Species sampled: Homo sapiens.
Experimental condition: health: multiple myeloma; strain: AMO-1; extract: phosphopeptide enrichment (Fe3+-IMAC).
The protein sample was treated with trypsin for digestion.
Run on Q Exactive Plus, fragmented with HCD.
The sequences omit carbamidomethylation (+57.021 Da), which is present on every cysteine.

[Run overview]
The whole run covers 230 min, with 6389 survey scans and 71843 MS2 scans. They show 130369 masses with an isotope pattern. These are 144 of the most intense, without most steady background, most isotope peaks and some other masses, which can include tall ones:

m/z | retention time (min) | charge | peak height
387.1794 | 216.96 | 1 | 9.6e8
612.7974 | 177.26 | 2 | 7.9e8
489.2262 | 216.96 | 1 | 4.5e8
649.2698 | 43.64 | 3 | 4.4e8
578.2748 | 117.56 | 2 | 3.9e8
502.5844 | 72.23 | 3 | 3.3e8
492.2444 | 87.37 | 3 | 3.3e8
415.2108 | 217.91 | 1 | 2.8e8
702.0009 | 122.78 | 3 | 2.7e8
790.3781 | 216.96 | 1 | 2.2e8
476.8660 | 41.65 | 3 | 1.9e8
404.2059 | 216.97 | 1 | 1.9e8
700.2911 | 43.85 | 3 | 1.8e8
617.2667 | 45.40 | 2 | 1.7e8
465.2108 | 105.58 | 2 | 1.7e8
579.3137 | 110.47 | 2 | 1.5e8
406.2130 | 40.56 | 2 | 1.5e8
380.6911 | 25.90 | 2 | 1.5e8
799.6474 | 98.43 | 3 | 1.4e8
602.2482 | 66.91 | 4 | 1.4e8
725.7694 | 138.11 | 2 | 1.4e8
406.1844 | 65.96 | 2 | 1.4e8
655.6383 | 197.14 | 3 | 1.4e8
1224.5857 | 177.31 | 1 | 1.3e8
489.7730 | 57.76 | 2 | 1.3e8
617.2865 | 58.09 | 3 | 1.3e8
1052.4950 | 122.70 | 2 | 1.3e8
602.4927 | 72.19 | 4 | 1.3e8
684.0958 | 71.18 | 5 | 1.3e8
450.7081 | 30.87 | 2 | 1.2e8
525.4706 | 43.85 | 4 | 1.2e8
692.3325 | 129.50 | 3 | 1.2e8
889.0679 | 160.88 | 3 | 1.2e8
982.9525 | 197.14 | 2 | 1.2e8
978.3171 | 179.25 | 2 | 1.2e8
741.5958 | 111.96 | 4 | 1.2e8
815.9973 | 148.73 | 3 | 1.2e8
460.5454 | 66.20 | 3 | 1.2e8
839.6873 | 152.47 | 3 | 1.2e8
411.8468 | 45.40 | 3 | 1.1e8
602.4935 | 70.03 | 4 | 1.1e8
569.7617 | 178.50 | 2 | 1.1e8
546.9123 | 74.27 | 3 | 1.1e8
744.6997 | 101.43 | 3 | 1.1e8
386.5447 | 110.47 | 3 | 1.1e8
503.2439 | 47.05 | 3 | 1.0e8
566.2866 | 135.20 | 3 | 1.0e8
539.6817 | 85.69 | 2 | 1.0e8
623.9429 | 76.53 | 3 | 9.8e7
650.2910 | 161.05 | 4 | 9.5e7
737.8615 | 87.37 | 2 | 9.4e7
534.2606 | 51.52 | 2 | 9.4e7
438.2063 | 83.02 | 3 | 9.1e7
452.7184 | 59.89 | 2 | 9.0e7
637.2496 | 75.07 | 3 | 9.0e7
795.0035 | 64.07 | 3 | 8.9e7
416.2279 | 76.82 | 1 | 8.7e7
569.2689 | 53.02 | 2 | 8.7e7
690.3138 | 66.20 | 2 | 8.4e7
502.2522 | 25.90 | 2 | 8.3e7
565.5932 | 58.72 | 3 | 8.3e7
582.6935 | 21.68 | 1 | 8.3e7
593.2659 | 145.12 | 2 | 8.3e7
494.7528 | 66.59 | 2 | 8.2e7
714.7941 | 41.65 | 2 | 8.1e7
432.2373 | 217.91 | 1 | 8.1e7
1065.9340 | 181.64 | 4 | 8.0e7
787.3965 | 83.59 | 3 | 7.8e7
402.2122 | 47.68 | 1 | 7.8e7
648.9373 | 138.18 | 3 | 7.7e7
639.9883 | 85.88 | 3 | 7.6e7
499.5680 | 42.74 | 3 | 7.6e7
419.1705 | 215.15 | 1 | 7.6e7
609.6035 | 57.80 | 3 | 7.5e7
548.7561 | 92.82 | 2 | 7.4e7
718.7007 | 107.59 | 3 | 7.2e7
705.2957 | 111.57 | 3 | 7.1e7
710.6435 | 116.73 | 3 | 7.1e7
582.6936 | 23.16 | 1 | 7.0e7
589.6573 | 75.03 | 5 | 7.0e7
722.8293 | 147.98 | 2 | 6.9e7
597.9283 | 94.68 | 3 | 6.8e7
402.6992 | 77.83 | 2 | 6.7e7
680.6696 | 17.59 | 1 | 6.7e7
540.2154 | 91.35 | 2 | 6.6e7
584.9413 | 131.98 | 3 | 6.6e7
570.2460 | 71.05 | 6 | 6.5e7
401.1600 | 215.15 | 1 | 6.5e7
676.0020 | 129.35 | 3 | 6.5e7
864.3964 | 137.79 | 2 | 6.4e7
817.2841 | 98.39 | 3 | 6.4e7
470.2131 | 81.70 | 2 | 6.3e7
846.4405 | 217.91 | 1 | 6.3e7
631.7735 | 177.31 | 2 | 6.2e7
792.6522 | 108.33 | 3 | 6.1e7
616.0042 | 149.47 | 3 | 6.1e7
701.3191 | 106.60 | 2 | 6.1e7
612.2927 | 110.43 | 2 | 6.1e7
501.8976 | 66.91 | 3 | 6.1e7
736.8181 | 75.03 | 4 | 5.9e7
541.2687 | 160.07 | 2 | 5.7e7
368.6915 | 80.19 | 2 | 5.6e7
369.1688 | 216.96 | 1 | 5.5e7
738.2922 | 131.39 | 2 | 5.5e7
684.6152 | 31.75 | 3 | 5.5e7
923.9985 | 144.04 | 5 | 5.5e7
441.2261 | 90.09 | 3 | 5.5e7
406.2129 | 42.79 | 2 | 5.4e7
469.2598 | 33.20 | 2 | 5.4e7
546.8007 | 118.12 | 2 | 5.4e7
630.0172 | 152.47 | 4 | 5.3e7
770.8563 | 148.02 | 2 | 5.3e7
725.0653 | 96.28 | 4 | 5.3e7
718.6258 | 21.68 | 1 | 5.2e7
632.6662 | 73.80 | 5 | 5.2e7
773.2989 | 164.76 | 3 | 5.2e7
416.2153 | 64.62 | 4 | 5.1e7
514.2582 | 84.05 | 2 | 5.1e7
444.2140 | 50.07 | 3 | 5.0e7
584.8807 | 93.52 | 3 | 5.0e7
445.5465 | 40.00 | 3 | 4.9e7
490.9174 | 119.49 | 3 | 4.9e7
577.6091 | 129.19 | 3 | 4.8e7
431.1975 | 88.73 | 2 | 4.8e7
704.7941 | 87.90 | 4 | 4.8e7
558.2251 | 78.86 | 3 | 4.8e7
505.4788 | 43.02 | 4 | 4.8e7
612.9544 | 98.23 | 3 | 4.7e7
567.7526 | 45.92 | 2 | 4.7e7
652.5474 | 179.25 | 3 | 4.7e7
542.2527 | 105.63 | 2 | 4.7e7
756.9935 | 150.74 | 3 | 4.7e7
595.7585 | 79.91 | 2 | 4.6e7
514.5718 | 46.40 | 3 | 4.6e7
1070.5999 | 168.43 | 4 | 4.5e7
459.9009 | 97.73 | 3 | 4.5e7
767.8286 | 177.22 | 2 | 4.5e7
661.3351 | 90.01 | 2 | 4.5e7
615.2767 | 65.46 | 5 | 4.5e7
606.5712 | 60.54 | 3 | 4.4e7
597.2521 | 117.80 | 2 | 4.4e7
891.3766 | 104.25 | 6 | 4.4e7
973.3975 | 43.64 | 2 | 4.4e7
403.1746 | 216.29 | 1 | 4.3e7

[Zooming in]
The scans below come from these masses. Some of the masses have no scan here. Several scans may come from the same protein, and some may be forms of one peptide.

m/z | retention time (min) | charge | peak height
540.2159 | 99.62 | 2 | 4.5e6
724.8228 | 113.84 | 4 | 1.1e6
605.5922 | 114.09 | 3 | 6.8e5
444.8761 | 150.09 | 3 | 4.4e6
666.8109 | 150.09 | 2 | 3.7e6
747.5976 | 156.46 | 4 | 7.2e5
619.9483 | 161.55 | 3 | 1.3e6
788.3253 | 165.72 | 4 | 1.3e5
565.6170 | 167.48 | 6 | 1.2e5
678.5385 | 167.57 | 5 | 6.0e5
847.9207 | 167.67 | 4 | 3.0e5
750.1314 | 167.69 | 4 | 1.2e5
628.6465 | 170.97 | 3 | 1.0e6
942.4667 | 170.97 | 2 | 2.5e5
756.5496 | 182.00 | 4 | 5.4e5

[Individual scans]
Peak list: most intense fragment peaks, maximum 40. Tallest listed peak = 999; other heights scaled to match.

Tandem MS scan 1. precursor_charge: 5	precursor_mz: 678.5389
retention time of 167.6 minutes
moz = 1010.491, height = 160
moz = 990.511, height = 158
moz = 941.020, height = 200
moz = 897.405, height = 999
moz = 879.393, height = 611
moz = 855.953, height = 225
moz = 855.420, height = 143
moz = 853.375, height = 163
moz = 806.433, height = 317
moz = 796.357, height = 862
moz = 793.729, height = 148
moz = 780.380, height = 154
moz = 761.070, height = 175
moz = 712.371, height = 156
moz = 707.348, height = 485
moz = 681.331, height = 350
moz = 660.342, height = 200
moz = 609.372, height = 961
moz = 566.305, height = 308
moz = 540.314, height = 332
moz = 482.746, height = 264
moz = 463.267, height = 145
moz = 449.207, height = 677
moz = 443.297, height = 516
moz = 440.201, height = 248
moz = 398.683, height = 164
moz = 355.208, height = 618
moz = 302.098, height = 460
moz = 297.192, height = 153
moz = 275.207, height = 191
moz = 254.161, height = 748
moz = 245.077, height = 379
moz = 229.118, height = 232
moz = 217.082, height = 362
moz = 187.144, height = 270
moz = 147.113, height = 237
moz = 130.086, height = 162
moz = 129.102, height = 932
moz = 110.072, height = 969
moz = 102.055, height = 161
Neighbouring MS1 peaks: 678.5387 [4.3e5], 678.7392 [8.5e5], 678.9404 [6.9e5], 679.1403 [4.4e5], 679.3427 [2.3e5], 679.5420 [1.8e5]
First choice: RPTPNDDTLDEGVGLVHSNIATEHIPS[+79.9663]PAKK, probability 0.99
Explained peaks:
moz = 1010.491, height = 160, id = b9+
moz = 990.511, height = 158, id = ?
moz = 941.020, height = 200, id = y18-H3PO4++
moz = 897.405, height = 999, id = b8+
moz = 879.393, height = 611, id = b8-H2O+
moz = 855.953, height = 225, id = ?
moz = 855.420, height = 143, id = y15++
moz = 853.375, height = 163, id = ?
moz = 806.433, height = 317, id = y15-H3PO4++
moz = 796.357, height = 862, id = b7+
moz = 793.729, height = 148, id = y22+++
moz = 780.380, height = 154, id = ?
moz = 761.070, height = 175, id = ?
moz = 712.371, height = 156, id = y20+++
moz = 707.348, height = 485, id = y6+
moz = 681.331, height = 350, id = b6+
moz = 660.342, height = 200, id = y18+++
moz = 609.372, height = 961, id = y6-H3PO4+
moz = 566.305, height = 308, id = b5+
moz = 540.314, height = 332, id = ?
moz = 482.746, height = 264, id = ?
moz = 463.267, height = 145, id = ?
moz = 449.207, height = 677, id = b8++
moz = 443.297, height = 516, id = y4+
moz = 440.201, height = 248, id = b8-H2O++
moz = 398.683, height = 164, id = b7++
moz = 355.208, height = 618, id = b3+
moz = 302.098, height = 460, id = int(DEG)
moz = 297.192, height = 153, id = int(PAK)
moz = 275.207, height = 191, id = y2+
moz = 254.161, height = 748, id = b2+
moz = 245.077, height = 379, id = int(DE)
moz = 229.118, height = 232, id = int(LD)
moz = 217.082, height = 362, id = int(DT)
moz = 187.144, height = 270, id = ?
moz = 147.113, height = 237, id = y1+
moz = 130.086, height = 162, id = y1-NH3+
moz = 129.102, height = 932, id = y1-H2O+
moz = 110.072, height = 969, id = imm H
moz = 102.055, height = 161, id = imm E

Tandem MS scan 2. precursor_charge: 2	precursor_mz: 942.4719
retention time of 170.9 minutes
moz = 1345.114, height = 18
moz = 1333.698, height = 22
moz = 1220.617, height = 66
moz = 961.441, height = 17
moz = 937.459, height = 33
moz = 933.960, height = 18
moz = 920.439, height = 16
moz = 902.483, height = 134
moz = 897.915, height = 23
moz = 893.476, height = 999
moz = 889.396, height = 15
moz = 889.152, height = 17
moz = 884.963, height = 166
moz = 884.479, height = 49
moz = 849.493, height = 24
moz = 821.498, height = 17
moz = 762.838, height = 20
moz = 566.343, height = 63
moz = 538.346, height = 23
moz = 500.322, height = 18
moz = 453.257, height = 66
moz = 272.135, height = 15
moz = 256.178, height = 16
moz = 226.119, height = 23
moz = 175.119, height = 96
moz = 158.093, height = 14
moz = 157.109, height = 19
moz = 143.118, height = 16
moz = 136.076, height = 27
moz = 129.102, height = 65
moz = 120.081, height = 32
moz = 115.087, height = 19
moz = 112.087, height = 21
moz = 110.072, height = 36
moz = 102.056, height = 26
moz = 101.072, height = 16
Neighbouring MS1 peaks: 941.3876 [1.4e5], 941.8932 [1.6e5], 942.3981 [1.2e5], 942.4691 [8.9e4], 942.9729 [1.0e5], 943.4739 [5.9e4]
First choice: RVQS[+79.9663]LPSVPLSCAAYR, probability 0.90
Explained peaks:
moz = 1345.114, height = 18, id = ?
moz = 1333.698, height = 22, id = y12+
moz = 1220.617, height = 66, id = y11+
moz = 961.441, height = 17, id = ?
moz = 937.459, height = 33, id = y8+
moz = 933.960, height = 18, id = parent-NH3++
moz = 920.439, height = 16, id = y8-NH3+
moz = 902.483, height = 134, id = ?
moz = 897.915, height = 23, id = ?
moz = 893.476, height = 999, id = parent-H3PO4++
moz = 889.396, height = 15, id = ?
moz = 889.152, height = 17, id = ?
moz = 884.963, height = 166, id = ?
moz = 884.479, height = 49, id = ?
moz = 849.493, height = 24, id = b8-H3PO4+
moz = 821.498, height = 17, id = ?
moz = 762.838, height = 20, id = ?
moz = 566.343, height = 63, id = b5-H3PO4+
moz = 538.346, height = 23, id = ?
moz = 500.322, height = 18, id = ?
moz = 453.257, height = 66, id = b4-H3PO4+
moz = 272.135, height = 15, id = ?
moz = 256.178, height = 16, id = b2+
moz = 226.119, height = 23, id = ?
moz = 175.119, height = 96, id = y1+
moz = 158.093, height = 14, id = y1-NH3+
moz = 157.109, height = 19, id = y1-H2O+
moz = 143.118, height = 16, id = ?
moz = 136.076, height = 27, id = imm Y
moz = 129.102, height = 65, id = ?
moz = 120.081, height = 32, id = ?
moz = 115.087, height = 19, id = ?
moz = 112.087, height = 21, id = imm R-NH3
moz = 110.072, height = 36, id = ?
moz = 102.056, height = 26, id = ?
moz = 101.072, height = 16, id = imm Q

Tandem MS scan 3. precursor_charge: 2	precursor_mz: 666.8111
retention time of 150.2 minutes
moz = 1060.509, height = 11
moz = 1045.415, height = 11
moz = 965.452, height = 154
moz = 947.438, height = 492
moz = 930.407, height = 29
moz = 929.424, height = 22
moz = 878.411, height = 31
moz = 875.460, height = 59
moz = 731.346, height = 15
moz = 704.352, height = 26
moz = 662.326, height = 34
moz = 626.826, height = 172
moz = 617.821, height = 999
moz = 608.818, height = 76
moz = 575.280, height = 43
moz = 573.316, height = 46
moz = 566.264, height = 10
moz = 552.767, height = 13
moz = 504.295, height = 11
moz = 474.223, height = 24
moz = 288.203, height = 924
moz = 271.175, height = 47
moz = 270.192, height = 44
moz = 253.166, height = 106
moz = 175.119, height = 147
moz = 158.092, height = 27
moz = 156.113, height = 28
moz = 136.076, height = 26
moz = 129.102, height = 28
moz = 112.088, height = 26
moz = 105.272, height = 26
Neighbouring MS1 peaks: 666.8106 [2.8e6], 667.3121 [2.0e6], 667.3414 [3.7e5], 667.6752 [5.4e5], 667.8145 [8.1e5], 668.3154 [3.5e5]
First choice: LRSFS[+79.9663]MQDLR, probability 0.98
Explained peaks:
moz = 1060.509, height = 11, id = ?
moz = 1045.415, height = 11, id = b8+
moz = 965.452, height = 154, id = y8-H3PO4+
moz = 947.438, height = 492, id = b8-H3PO4+
moz = 930.407, height = 29, id = ?
moz = 929.424, height = 22, id = ?
moz = 878.411, height = 31, id = y7-H3PO4+
moz = 875.460, height = 59, id = ?
moz = 731.346, height = 15, id = y6-H3PO4+
moz = 704.352, height = 26, id = b6-H3PO4+
moz = 662.326, height = 34, id = y5+
moz = 626.826, height = 172, id = ?
moz = 617.821, height = 999, id = parent-H3PO4++
moz = 608.818, height = 76, id = ?
moz = 575.280, height = 43, id = ?
moz = 573.316, height = 46, id = b5-H3PO4+
moz = 566.264, height = 10, id = ?
moz = 552.767, height = 13, id = ?
moz = 504.295, height = 11, id = b4+
moz = 474.223, height = 24, id = b8-H3PO4++
moz = 288.203, height = 924, id = y2+
moz = 271.175, height = 47, id = y2-NH3+
moz = 270.192, height = 44, id = b2+
moz = 253.166, height = 106, id = b2-NH3+
moz = 175.119, height = 147, id = y1+
moz = 158.092, height = 27, id = y1-NH3+
moz = 156.113, height = 28, id = ?
moz = 136.076, height = 26, id = ?
moz = 129.102, height = 28, id = ?
moz = 112.088, height = 26, id = imm R-NH3
moz = 105.272, height = 26, id = ?

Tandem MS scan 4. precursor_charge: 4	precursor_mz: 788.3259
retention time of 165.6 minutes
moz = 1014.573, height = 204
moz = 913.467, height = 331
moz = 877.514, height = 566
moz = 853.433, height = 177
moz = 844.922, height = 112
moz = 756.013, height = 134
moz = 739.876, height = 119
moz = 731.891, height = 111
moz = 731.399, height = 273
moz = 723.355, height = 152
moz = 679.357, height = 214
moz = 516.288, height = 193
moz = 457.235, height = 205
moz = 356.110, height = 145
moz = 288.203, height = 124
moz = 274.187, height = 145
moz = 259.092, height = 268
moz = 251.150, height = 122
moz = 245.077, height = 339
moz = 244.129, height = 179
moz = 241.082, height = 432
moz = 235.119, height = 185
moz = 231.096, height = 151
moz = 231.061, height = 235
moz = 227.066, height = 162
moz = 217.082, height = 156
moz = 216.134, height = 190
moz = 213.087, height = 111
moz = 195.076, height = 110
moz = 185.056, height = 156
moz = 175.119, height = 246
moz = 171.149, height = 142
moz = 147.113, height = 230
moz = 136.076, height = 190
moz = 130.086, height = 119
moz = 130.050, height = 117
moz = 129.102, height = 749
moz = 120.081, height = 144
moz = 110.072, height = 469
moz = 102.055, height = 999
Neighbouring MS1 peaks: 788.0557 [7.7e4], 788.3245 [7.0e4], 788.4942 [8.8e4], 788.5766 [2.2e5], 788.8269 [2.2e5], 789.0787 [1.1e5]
First choice: SGVSS[+79.9663]DNEDDDDEEDGNYLHPSLFASKK, probability 0.30 / SGVS[+79.9663]SDNEDDDDEEDGNYLHPSLFASKK, probability 0.25
Positional isomers that this scan does not fully resolve.
Explained peaks, assuming the first:
moz = 1014.573, height = 204, id = y9+
moz = 913.467, height = 331, id = ?
moz = 877.514, height = 566, id = y8+
moz = 853.433, height = 177, id = y15++
moz = 844.922, height = 112, id = y15-NH3++
moz = 756.013, height = 134, id = ?
moz = 739.876, height = 119, id = ?
moz = 731.891, height = 111, id = ?
moz = 731.399, height = 273, id = y13++
moz = 723.355, height = 152, id = ?
moz = 679.357, height = 214, id = ?
moz = 516.288, height = 193, id = ?
moz = 457.235, height = 205, id = ?
moz = 356.110, height = 145, id = ?
moz = 288.203, height = 124, id = ?
moz = 274.187, height = 145, id = ?
moz = 259.092, height = 268, id = ?
moz = 251.150, height = 122, id = ?
moz = 245.077, height = 339, id = ?
moz = 244.129, height = 179, id = b3+
moz = 241.082, height = 432, id = ?
moz = 235.119, height = 185, id = ?
moz = 231.096, height = 151, id = ?
moz = 231.061, height = 235, id = ?
moz = 227.066, height = 162, id = ?
moz = 217.082, height = 156, id = ?
moz = 216.134, height = 190, id = a3+
moz = 213.087, height = 111, id = ?
moz = 195.076, height = 110, id = ?
moz = 185.056, height = 156, id = ?
moz = 175.119, height = 246, id = ?
moz = 171.149, height = 142, id = ?
moz = 147.113, height = 230, id = y1+
moz = 136.076, height = 190, id = imm Y
moz = 130.086, height = 119, id = y1-NH3+
moz = 130.050, height = 117, id = ?
moz = 129.102, height = 749, id = y1-H2O+
moz = 120.081, height = 144, id = imm F
moz = 110.072, height = 469, id = imm H
moz = 102.055, height = 999, id = imm E

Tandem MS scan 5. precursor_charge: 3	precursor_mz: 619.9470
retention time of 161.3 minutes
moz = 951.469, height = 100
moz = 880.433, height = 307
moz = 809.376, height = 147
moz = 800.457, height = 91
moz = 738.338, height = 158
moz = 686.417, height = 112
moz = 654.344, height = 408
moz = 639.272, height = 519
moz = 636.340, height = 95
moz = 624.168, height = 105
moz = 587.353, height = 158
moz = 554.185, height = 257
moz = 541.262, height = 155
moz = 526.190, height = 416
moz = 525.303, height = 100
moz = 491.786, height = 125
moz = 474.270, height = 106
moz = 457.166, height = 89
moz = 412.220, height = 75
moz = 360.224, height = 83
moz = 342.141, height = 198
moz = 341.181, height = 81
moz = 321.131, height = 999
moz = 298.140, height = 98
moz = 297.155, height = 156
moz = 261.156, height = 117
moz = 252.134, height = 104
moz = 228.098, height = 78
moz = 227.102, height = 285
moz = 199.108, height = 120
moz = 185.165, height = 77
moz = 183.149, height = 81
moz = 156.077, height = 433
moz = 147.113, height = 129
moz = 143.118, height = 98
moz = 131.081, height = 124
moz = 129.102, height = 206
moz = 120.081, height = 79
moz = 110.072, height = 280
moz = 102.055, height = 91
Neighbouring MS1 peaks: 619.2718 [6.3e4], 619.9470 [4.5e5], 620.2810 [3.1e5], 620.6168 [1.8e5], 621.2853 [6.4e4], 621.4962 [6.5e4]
First choice: LPATAAEPEAAVIS[+79.9663]N[+0.9840]GEH, probability 0.45
Explained peaks:
moz = 951.469, height = 100, id = b10+
moz = 880.433, height = 307, id = b9+
moz = 809.376, height = 147, id = y8-H3PO4+
moz = 800.457, height = 91, id = ?
moz = 738.338, height = 158, id = y7-H3PO4+
moz = 686.417, height = 112, id = ?
moz = 654.344, height = 408, id = b7+
moz = 639.272, height = 519, id = y6-H3PO4+
moz = 636.340, height = 95, id = b7-H2O+
moz = 624.168, height = 105, id = y5+
moz = 587.353, height = 158, id = ?
moz = 554.185, height = 257, id = ?
moz = 541.262, height = 155, id = int(PATAAE)
moz = 526.190, height = 416, id = y5-H3PO4+
moz = 525.303, height = 100, id = b6+
moz = 491.786, height = 125, id = ?
moz = 474.270, height = 106, id = ?
moz = 457.166, height = 89, id = y4+
moz = 412.220, height = 75, id = int(PATAA)
moz = 360.224, height = 83, id = ?
moz = 342.141, height = 198, id = y3+
moz = 341.181, height = 81, id = int(PATA)
moz = 321.131, height = 999, id = ?
moz = 298.140, height = 98, id = int(AEP)
moz = 297.155, height = 156, id = ?
moz = 261.156, height = 117, id = ?
moz = 252.134, height = 104, id = ?
moz = 228.098, height = 78, id = ?
moz = 227.102, height = 285, id = int(EP)
moz = 199.108, height = 120, id = int(EP-CO)
moz = 185.165, height = 77, id = ?
moz = 183.149, height = 81, id = a2+
moz = 156.077, height = 433, id = y1+
moz = 147.113, height = 129, id = ?
moz = 143.118, height = 98, id = ?
moz = 131.081, height = 124, id = ?
moz = 129.102, height = 206, id = ?
moz = 120.081, height = 79, id = ?
moz = 110.072, height = 280, id = imm H
moz = 102.055, height = 91, id = imm E

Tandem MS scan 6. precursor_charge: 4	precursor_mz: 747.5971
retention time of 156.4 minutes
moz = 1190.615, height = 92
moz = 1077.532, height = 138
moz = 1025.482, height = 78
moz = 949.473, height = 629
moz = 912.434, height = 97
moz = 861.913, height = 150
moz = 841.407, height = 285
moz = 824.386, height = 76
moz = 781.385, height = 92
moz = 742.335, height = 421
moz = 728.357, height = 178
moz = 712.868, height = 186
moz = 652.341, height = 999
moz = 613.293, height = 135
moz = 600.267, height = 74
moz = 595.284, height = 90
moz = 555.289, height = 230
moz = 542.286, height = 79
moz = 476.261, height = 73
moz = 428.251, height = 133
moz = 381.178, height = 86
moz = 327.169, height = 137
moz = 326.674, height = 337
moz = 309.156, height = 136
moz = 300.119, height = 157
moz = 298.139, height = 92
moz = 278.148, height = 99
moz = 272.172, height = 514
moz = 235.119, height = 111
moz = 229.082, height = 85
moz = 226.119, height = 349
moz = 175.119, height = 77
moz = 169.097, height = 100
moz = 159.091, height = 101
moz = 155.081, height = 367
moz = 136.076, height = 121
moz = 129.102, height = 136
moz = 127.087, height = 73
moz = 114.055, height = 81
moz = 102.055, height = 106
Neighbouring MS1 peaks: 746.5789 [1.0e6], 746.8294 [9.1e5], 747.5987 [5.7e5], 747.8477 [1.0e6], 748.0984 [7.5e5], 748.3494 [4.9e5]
First choice: [+42.0106]-ADANKAEVPGATGGDS[+79.9663]PHLQPAEPPGEPR, probability 0.98
Explained peaks:
moz = 1190.615, height = 92, id = y11+
moz = 1077.532, height = 138, id = y10+
moz = 1025.482, height = 78, id = ?
moz = 949.473, height = 629, id = y9+
moz = 912.434, height = 97, id = y18-H3PO4++
moz = 861.913, height = 150, id = y17-H3PO4++
moz = 841.407, height = 285, id = b8+
moz = 824.386, height = 76, id = b8-NH3+
moz = 781.385, height = 92, id = y7+
moz = 742.335, height = 421, id = b7+
moz = 728.357, height = 178, id = ?
moz = 712.868, height = 186, id = y13++
moz = 652.341, height = 999, id = y6+
moz = 613.293, height = 135, id = b6+
moz = 600.267, height = 74, id = ?
moz = 595.284, height = 90, id = b6-H2O+
moz = 555.289, height = 230, id = y5+
moz = 542.286, height = 79, id = ?
moz = 476.261, height = 73, id = int(PHLQ)
moz = 428.251, height = 133, id = int(KAEV)
moz = 381.178, height = 86, id = int(EPPG)
moz = 327.169, height = 137, id = ?
moz = 326.674, height = 337, id = y6++
moz = 309.156, height = 136, id = ?
moz = 300.119, height = 157, id = b3+
moz = 298.139, height = 92, id = int(PAE)
moz = 278.148, height = 99, id = y5++
moz = 272.172, height = 514, id = y2+
moz = 235.119, height = 111, id = int(PH)
moz = 229.082, height = 85, id = b2+
moz = 226.119, height = 349, id = int(QP)
moz = 175.119, height = 77, id = y1+
moz = 169.097, height = 100, id = int(PA)
moz = 159.091, height = 101, id = ?
moz = 155.081, height = 367, id = int(PG)
moz = 136.076, height = 121, id = ?
moz = 129.102, height = 136, id = ?
moz = 127.087, height = 73, id = int(PG-CO)
moz = 114.055, height = 81, id = b1+
moz = 102.055, height = 106, id = imm E

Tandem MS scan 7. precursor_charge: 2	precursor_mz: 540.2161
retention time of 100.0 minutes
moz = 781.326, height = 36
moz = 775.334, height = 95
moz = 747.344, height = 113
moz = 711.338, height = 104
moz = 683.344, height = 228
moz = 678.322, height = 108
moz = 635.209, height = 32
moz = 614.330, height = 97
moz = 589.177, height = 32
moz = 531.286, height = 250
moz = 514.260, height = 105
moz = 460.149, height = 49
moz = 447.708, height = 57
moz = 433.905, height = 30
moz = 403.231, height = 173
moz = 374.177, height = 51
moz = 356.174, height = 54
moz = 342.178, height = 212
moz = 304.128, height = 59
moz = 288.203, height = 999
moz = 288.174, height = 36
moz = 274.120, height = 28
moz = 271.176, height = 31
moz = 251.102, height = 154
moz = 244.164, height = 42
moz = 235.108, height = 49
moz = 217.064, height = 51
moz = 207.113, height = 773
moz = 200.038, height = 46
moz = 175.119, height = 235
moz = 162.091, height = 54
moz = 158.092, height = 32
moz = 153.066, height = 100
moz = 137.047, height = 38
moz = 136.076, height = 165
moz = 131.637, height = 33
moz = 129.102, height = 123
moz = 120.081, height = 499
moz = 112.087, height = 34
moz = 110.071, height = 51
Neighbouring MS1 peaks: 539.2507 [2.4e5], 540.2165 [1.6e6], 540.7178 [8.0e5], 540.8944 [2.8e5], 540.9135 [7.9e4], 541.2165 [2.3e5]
First choice: SFS[+79.9663]M[+15.9949]QDLR, probability 0.99
Explained peaks:
moz = 781.326, height = 36, id = y6-CH4SO+
moz = 775.334, height = 95, id = ?
moz = 747.344, height = 113, id = y6-H3PO4+
moz = 711.338, height = 104, id = ?
moz = 683.344, height = 228, id = ?
moz = 678.322, height = 108, id = y5+
moz = 635.209, height = 32, id = ?
moz = 614.330, height = 97, id = y5-CH4SO+
moz = 589.177, height = 32, id = ?
moz = 531.286, height = 250, id = y4+
moz = 514.260, height = 105, id = y4-NH3+
moz = 460.149, height = 49, id = ?
moz = 447.708, height = 57, id = y7-H3PO4++
moz = 433.905, height = 30, id = ?
moz = 403.231, height = 173, id = y3+
moz = 374.177, height = 51, id = y6-H3PO4++
moz = 356.174, height = 54, id = ?
moz = 342.178, height = 212, id = ?
moz = 304.128, height = 59, id = b3-H3PO4+
moz = 288.203, height = 999, id = y2+
moz = 288.174, height = 36, id = ?
moz = 274.120, height = 28, id = ?
moz = 271.176, height = 31, id = y2-NH3+
moz = 251.102, height = 154, id = ?
moz = 244.164, height = 42, id = ?
moz = 235.108, height = 49, id = b2+
moz = 217.064, height = 51, id = ?
moz = 207.113, height = 773, id = a2+
moz = 200.038, height = 46, id = ?
moz = 175.119, height = 235, id = y1+
moz = 162.091, height = 54, id = ?
moz = 158.092, height = 32, id = y1-NH3+
moz = 153.066, height = 100, id = ?
moz = 137.047, height = 38, id = ?
moz = 136.076, height = 165, id = ?
moz = 131.637, height = 33, id = ?
moz = 129.102, height = 123, id = ?
moz = 120.081, height = 499, id = imm F
moz = 112.087, height = 34, id = imm R-NH3
moz = 110.071, height = 51, id = ?

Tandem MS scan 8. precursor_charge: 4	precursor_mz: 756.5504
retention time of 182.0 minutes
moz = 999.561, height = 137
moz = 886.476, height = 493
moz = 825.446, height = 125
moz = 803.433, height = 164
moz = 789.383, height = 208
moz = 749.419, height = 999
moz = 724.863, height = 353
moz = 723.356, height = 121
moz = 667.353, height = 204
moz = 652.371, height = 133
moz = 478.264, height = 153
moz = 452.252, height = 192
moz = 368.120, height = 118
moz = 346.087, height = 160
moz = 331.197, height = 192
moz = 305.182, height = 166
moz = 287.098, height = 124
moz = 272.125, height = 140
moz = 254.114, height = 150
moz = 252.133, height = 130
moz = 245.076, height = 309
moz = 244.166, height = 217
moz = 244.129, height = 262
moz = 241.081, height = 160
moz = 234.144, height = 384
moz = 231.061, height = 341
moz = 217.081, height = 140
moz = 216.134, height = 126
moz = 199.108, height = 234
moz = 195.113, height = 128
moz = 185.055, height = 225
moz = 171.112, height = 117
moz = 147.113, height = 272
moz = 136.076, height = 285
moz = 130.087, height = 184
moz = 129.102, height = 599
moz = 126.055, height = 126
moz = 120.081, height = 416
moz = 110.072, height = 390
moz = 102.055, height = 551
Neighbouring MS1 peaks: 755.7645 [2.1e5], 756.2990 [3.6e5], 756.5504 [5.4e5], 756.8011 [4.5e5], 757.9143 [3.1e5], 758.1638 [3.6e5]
First choice: SGVSS[+79.9663]DNEDDDDEEDGNYLHPSLFASK picked at isotope +1, probability 0.45 / SGVS[+79.9663]SDNEDDDDEEDGNYLHPSLFASK picked at isotope +1, probability 0.40
Positional isomers that this scan does not fully resolve.
Explained peaks, assuming the first:
moz = 999.561, height = 137, id = y9+
moz = 886.476, height = 493, id = y8+
moz = 825.446, height = 125, id = ?
moz = 803.433, height = 164, id = ?
moz = 789.383, height = 208, id = y14++
moz = 749.419, height = 999, id = y7+
moz = 724.863, height = 353, id = y13++
moz = 723.356, height = 121, id = ?
moz = 667.353, height = 204, id = y12++
moz = 652.371, height = 133, id = y6+
moz = 478.264, height = 153, id = ?
moz = 452.252, height = 192, id = y4+
moz = 368.120, height = 118, id = ?
moz = 346.087, height = 160, id = int(DDD)
moz = 331.197, height = 192, id = ?
moz = 305.182, height = 166, id = y3+
moz = 287.098, height = 124, id = int(DGN)
moz = 272.125, height = 140, id = ?
moz = 254.114, height = 150, id = ?
moz = 252.133, height = 130, id = ?
moz = 245.076, height = 309, id = int(ED)
moz = 244.166, height = 217, id = ?
moz = 244.129, height = 262, id = b3+
moz = 241.081, height = 160, id = ?
moz = 234.144, height = 384, id = y2+
moz = 231.061, height = 341, id = int(DD)
moz = 217.081, height = 140, id = int(ED-CO)
moz = 216.134, height = 126, id = a3+
moz = 199.108, height = 234, id = ?
moz = 195.113, height = 128, id = ?
moz = 185.055, height = 225, id = ?
moz = 171.112, height = 117, id = ?
moz = 147.113, height = 272, id = y1+
moz = 136.076, height = 285, id = imm Y
moz = 130.087, height = 184, id = y1-NH3+
moz = 129.102, height = 599, id = y1-H2O+
moz = 126.055, height = 126, id = ?
moz = 120.081, height = 416, id = imm F
moz = 110.072, height = 390, id = imm H
moz = 102.055, height = 551, id = imm E

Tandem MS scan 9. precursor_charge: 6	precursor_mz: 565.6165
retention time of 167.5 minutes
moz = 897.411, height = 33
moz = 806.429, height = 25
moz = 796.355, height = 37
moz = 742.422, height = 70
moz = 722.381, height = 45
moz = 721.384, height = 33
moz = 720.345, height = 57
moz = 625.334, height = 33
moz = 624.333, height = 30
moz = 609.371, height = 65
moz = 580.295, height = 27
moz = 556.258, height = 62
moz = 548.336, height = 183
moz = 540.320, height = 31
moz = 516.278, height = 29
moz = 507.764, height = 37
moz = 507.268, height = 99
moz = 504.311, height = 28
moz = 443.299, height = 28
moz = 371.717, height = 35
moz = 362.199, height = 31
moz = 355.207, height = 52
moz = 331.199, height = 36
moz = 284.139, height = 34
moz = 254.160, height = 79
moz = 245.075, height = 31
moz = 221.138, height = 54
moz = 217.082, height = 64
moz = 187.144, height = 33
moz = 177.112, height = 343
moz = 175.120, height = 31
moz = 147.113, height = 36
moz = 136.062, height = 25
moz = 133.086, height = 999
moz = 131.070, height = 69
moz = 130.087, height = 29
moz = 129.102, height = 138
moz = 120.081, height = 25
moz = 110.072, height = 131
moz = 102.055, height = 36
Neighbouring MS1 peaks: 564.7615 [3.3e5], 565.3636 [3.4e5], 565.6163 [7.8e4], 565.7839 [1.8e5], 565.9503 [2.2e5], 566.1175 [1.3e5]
Same neutral mass as scan 1, in a different charge state and at about the same time. The peaks in common include that scan's b2+, b3+, b7+, b8+, y1+ and y4+.
First choice: RPTPNDDTLDEGVGLVHSNIATEHIPS[+79.9663]PAKK, probability 0.85
Explained peaks:
moz = 897.411, height = 33, id = b8+
moz = 806.429, height = 25, id = y15-H3PO4++
moz = 796.355, height = 37, id = b7+
moz = 742.422, height = 70, id = ?
moz = 722.381, height = 45, id = ?
moz = 721.384, height = 33, id = ?
moz = 720.345, height = 57, id = ?
moz = 625.334, height = 33, id = ?
moz = 624.333, height = 30, id = ?
moz = 609.371, height = 65, id = y6-H3PO4+
moz = 580.295, height = 27, id = ?
moz = 556.258, height = 62, id = ?
moz = 548.336, height = 183, id = ?
moz = 540.320, height = 31, id = ?
moz = 516.278, height = 29, id = ?
moz = 507.764, height = 37, id = ?
moz = 507.268, height = 99, id = ?
moz = 504.311, height = 28, id = ?
moz = 443.299, height = 28, id = y4+
moz = 371.717, height = 35, id = ?
moz = 362.199, height = 31, id = ?
moz = 355.207, height = 52, id = b3+
moz = 331.199, height = 36, id = ?
moz = 284.139, height = 34, id = ?
moz = 254.160, height = 79, id = b2+
moz = 245.075, height = 31, id = ?
moz = 221.138, height = 54, id = ?
moz = 217.082, height = 64, id = ?
moz = 187.144, height = 33, id = ?
moz = 177.112, height = 343, id = ?
moz = 175.120, height = 31, id = ?
moz = 147.113, height = 36, id = y1+
moz = 136.062, height = 25, id = ?
moz = 133.086, height = 999, id = ?
moz = 131.070, height = 69, id = ?
moz = 130.087, height = 29, id = y1-NH3+
moz = 129.102, height = 138, id = y1-H2O+
moz = 120.081, height = 25, id = ?
moz = 110.072, height = 131, id = imm H
moz = 102.055, height = 36, id = imm E

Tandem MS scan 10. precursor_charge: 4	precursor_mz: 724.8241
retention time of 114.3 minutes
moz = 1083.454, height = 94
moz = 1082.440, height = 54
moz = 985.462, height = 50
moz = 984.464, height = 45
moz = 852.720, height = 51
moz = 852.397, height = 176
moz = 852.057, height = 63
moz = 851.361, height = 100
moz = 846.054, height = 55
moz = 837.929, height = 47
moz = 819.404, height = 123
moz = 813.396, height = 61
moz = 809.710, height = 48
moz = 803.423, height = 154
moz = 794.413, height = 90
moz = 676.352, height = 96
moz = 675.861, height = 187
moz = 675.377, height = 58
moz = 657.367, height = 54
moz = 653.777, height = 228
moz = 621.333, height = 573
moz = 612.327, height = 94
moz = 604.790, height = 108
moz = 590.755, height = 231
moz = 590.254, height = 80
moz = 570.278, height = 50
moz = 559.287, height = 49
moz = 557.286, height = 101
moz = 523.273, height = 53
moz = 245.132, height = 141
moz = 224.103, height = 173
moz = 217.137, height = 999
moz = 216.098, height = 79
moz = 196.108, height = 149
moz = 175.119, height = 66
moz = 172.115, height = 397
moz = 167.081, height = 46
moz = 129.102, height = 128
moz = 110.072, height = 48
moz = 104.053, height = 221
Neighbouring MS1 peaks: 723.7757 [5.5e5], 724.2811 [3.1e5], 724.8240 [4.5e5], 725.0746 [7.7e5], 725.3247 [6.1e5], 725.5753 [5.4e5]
First choice: MITNSLNHDS[+79.9663]PPST[+79.9663]PPRRPDTSTSK, probability 0.30 / MITNSLNHDS[+79.9663]PPS[+79.9663]TPPRRPDTSTSK, probability 0.15 / MITNS[+79.9663]LNHDSPPST[+79.9663]PPRRPDTSTSK, probability 0.05
Positional isomers that this scan does not fully resolve.
Explained peaks, assuming the first:
moz = 1083.454, height = 94, id = ?
moz = 1082.440, height = 54, id = ?
moz = 985.462, height = 50, id = ?
moz = 984.464, height = 45, id = ?
moz = 852.720, height = 51, id = ?
moz = 852.397, height = 176, id = y15++
moz = 852.057, height = 63, id = ?
moz = 851.361, height = 100, id = ?
moz = 846.054, height = 55, id = ?
moz = 837.929, height = 47, id = ?
moz = 819.404, height = 123, id = ?
moz = 813.396, height = 61, id = ?
moz = 809.710, height = 48, id = ?
moz = 803.423, height = 154, id = y15-H3PO4++
moz = 794.413, height = 90, id = ?
moz = 676.352, height = 96, id = ?
moz = 675.861, height = 187, id = ?
moz = 675.377, height = 58, id = ?
moz = 657.367, height = 54, id = ?
moz = 653.777, height = 228, id = ?
moz = 621.333, height = 573, id = y11++
moz = 612.327, height = 94, id = y11-H2O++
moz = 604.790, height = 108, id = ?
moz = 590.755, height = 231, id = ?
moz = 590.254, height = 80, id = ?
moz = 570.278, height = 50, id = ?
moz = 559.287, height = 49, id = ?
moz = 557.286, height = 101, id = ?
moz = 523.273, height = 53, id = y5+
moz = 245.132, height = 141, id = b2+
moz = 224.103, height = 173, id = ?
moz = 217.137, height = 999, id = a2+
moz = 216.098, height = 79, id = int(TN)
moz = 196.108, height = 149, id = ?
moz = 175.119, height = 66, id = ?
moz = 172.115, height = 397, id = ?
moz = 167.081, height = 46, id = ?
moz = 129.102, height = 128, id = y1-H2O+
moz = 110.072, height = 48, id = imm H
moz = 104.053, height = 221, id = imm M

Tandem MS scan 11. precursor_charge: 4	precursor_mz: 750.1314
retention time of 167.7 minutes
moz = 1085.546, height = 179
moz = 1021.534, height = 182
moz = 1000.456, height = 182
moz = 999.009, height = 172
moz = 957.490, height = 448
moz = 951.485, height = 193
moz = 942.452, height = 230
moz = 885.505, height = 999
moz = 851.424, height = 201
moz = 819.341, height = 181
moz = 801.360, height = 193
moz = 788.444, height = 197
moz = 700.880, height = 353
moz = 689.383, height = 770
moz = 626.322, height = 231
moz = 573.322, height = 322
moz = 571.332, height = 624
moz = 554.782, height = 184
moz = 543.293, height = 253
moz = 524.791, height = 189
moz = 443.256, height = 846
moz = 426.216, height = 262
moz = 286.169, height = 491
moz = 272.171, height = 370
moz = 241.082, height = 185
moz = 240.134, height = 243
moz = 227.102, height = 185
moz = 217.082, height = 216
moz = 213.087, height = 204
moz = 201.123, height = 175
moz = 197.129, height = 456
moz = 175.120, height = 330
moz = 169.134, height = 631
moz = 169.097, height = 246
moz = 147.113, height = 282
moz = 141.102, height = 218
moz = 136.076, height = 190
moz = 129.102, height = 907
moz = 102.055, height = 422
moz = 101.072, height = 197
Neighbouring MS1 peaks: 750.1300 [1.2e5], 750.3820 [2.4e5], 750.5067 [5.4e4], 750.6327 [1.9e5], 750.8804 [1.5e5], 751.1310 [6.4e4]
First choice: VKEEHLDVASPDKASS[+79.9663]PELPVSVENIK, probability 0.50 / VKEEHLDVAS[+79.9663]PDKASSPELPVSVENIK, probability 0.20 / VKEEHLDVASPDKAS[+79.9663]SPELPVSVENIK, probability 0.20
Positional isomers that this scan does not fully resolve.
Explained peaks, assuming the first:
moz = 1085.546, height = 179, id = ?
moz = 1021.534, height = 182, id = b9+
moz = 1000.456, height = 182, id = b18++
moz = 999.009, height = 172, id = ?
moz = 957.490, height = 448, id = ?
moz = 951.485, height = 193, id = ?
moz = 942.452, height = 230, id = ?
moz = 885.505, height = 999, id = y8+
moz = 851.424, height = 201, id = b7+
moz = 819.341, height = 181, id = ?
moz = 801.360, height = 193, id = ?
moz = 788.444, height = 197, id = y7+
moz = 700.880, height = 353, id = ?
moz = 689.383, height = 770, id = y6+
moz = 626.322, height = 231, id = ?
moz = 573.322, height = 322, id = ?
moz = 571.332, height = 624, id = ?
moz = 554.782, height = 184, id = b10++
moz = 543.293, height = 253, id = ?
moz = 524.791, height = 189, id = ?
moz = 443.256, height = 846, id = y8++
moz = 426.216, height = 262, id = b7++
moz = 286.169, height = 491, id = ?
moz = 272.171, height = 370, id = ?
moz = 241.082, height = 185, id = ?
moz = 240.134, height = 243, id = ?
moz = 227.102, height = 185, id = ?
moz = 217.082, height = 216, id = ?
moz = 213.087, height = 204, id = ?
moz = 201.123, height = 175, id = ?
moz = 197.129, height = 456, id = ?
moz = 175.120, height = 330, id = ?
moz = 169.134, height = 631, id = ?
moz = 169.097, height = 246, id = ?
moz = 147.113, height = 282, id = y1+
moz = 141.102, height = 218, id = ?
moz = 136.076, height = 190, id = ?
moz = 129.102, height = 907, id = y1-H2O+
moz = 102.055, height = 422, id = imm E
moz = 101.072, height = 197, id = ?

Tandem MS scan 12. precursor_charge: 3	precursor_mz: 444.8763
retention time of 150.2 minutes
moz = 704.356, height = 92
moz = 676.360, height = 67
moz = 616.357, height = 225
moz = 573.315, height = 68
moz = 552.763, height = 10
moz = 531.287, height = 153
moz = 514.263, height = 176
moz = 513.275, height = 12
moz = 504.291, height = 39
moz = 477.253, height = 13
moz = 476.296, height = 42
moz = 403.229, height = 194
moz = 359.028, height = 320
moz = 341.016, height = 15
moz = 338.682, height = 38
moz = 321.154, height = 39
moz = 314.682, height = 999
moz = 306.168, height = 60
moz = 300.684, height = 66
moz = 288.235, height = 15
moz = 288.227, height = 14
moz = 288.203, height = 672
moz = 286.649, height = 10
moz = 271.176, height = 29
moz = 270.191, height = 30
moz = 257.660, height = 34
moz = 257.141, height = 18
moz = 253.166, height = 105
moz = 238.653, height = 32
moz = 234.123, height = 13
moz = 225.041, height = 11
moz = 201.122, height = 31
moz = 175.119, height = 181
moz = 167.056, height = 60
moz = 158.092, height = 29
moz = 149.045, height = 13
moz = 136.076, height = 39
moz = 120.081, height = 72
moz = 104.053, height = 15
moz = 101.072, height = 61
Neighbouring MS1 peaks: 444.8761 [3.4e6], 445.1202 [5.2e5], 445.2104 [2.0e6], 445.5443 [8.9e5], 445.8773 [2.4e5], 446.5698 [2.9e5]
The same neutral mass as scan 3, in a different charge state and at about the same time. Shared peaks include that scan's b2+, b4+, y1+ and y2+.
First choice: LRSFS[+79.9663]MQDLR, probability 0.95 / LRS[+79.9663]FSMQDLR, probability 0.05
Positional isomers that this scan does not fully resolve.
Explained peaks, assuming the first:
moz = 704.356, height = 92, id = b6-H3PO4+
moz = 676.360, height = 67, id = ?
moz = 616.357, height = 225, id = ?
moz = 573.315, height = 68, id = b5-H3PO4+
moz = 552.763, height = 10, id = ?
moz = 531.287, height = 153, id = y4+
moz = 514.263, height = 176, id = y4-NH3+
moz = 513.275, height = 12, id = y4-H2O+
moz = 504.291, height = 39, id = b4+
moz = 477.253, height = 13, id = ?
moz = 476.296, height = 42, id = a4+
moz = 403.229, height = 194, id = y3+
moz = 359.028, height = 320, id = ?
moz = 341.016, height = 15, id = ?
moz = 338.682, height = 38, id = ?
moz = 321.154, height = 39, id = ?
moz = 314.682, height = 999, id = ?
moz = 306.168, height = 60, id = ?
moz = 300.684, height = 66, id = ?
moz = 288.235, height = 15, id = ?
moz = 288.227, height = 14, id = ?
moz = 288.203, height = 672, id = y2+
moz = 286.649, height = 10, id = ?
moz = 271.176, height = 29, id = y2-NH3+
moz = 270.191, height = 30, id = b2+
moz = 257.660, height = 34, id = ?
moz = 257.141, height = 18, id = y4-H2O++
moz = 253.166, height = 105, id = b2-NH3+
moz = 238.653, height = 32, id = ?
moz = 234.123, height = 13, id = ?
moz = 225.041, height = 11, id = ?
moz = 201.122, height = 31, id = ?
moz = 175.119, height = 181, id = y1+
moz = 167.056, height = 60, id = ?
moz = 158.092, height = 29, id = y1-NH3+
moz = 149.045, height = 13, id = ?
moz = 136.076, height = 39, id = ?
moz = 120.081, height = 72, id = imm F
moz = 104.053, height = 15, id = imm M
moz = 101.072, height = 61, id = imm Q

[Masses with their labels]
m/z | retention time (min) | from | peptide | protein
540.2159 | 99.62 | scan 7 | SFS[+79.9663]M[+15.9949]QDLR | REEP4
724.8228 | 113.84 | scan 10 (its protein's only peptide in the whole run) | MITNSLNHDS[+79.9663]PPST[+79.9663]PPRRPDTSTSK (only a guess) | C19orf47, if the peptide is right (rests on one peptide)
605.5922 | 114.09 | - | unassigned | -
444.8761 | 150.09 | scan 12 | LRSFS[+79.9663]MQDLR (site uncertain) | REEP4
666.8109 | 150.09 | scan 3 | LRSFS[+79.9663]MQDLR | REEP4
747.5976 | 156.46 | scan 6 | [+42.0106]-ADANKAEVPGATGGDS[+79.9663]PHLQPAEPPGEPR | MYEF2
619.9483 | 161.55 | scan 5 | LPATAAEPEAAVIS[+79.9663]N[+0.9840]GEH (only a guess) | HMGCS1, if the peptide is right
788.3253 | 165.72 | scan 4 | SGVSS[+79.9663]DNEDDDDEEDGNYLHPSLFASKK (only a guess) | SFSWAP, if the peptide is right
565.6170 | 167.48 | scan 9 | RPTPNDDTLDEGVGLVHSNIATEHIPS[+79.9663]PAKK | HMGCS1
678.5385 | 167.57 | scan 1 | RPTPNDDTLDEGVGLVHSNIATEHIPS[+79.9663]PAKK | HMGCS1
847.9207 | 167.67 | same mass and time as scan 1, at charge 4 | RPTPNDDTLDEGVGLVHSNIATEHIPS[+79.9663]PAKK | HMGCS1
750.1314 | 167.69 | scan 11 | VKEEHLDVASPDKASS[+79.9663]PELPVSVENIK (site uncertain) | L3MBTL2
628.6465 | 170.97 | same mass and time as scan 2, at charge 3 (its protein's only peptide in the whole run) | RVQS[+79.9663]LPSVPLSCAAYR | PNPLA2 (rests on one peptide)
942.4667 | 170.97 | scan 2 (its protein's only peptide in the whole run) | RVQS[+79.9663]LPSVPLSCAAYR | PNPLA2 (rests on one peptide)
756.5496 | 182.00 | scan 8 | SGVSS[+79.9663]DNEDDDDEEDGNYLHPSLFASK picked at isotope +1 (site uncertain) | SFSWAP

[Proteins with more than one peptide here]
- Scans 3, 7 and 12: 2 peptides of Receptor expression-enhancing protein 4 (REEP4, Q9H6H4). These scans cover residues 148-157 of its 257 residues.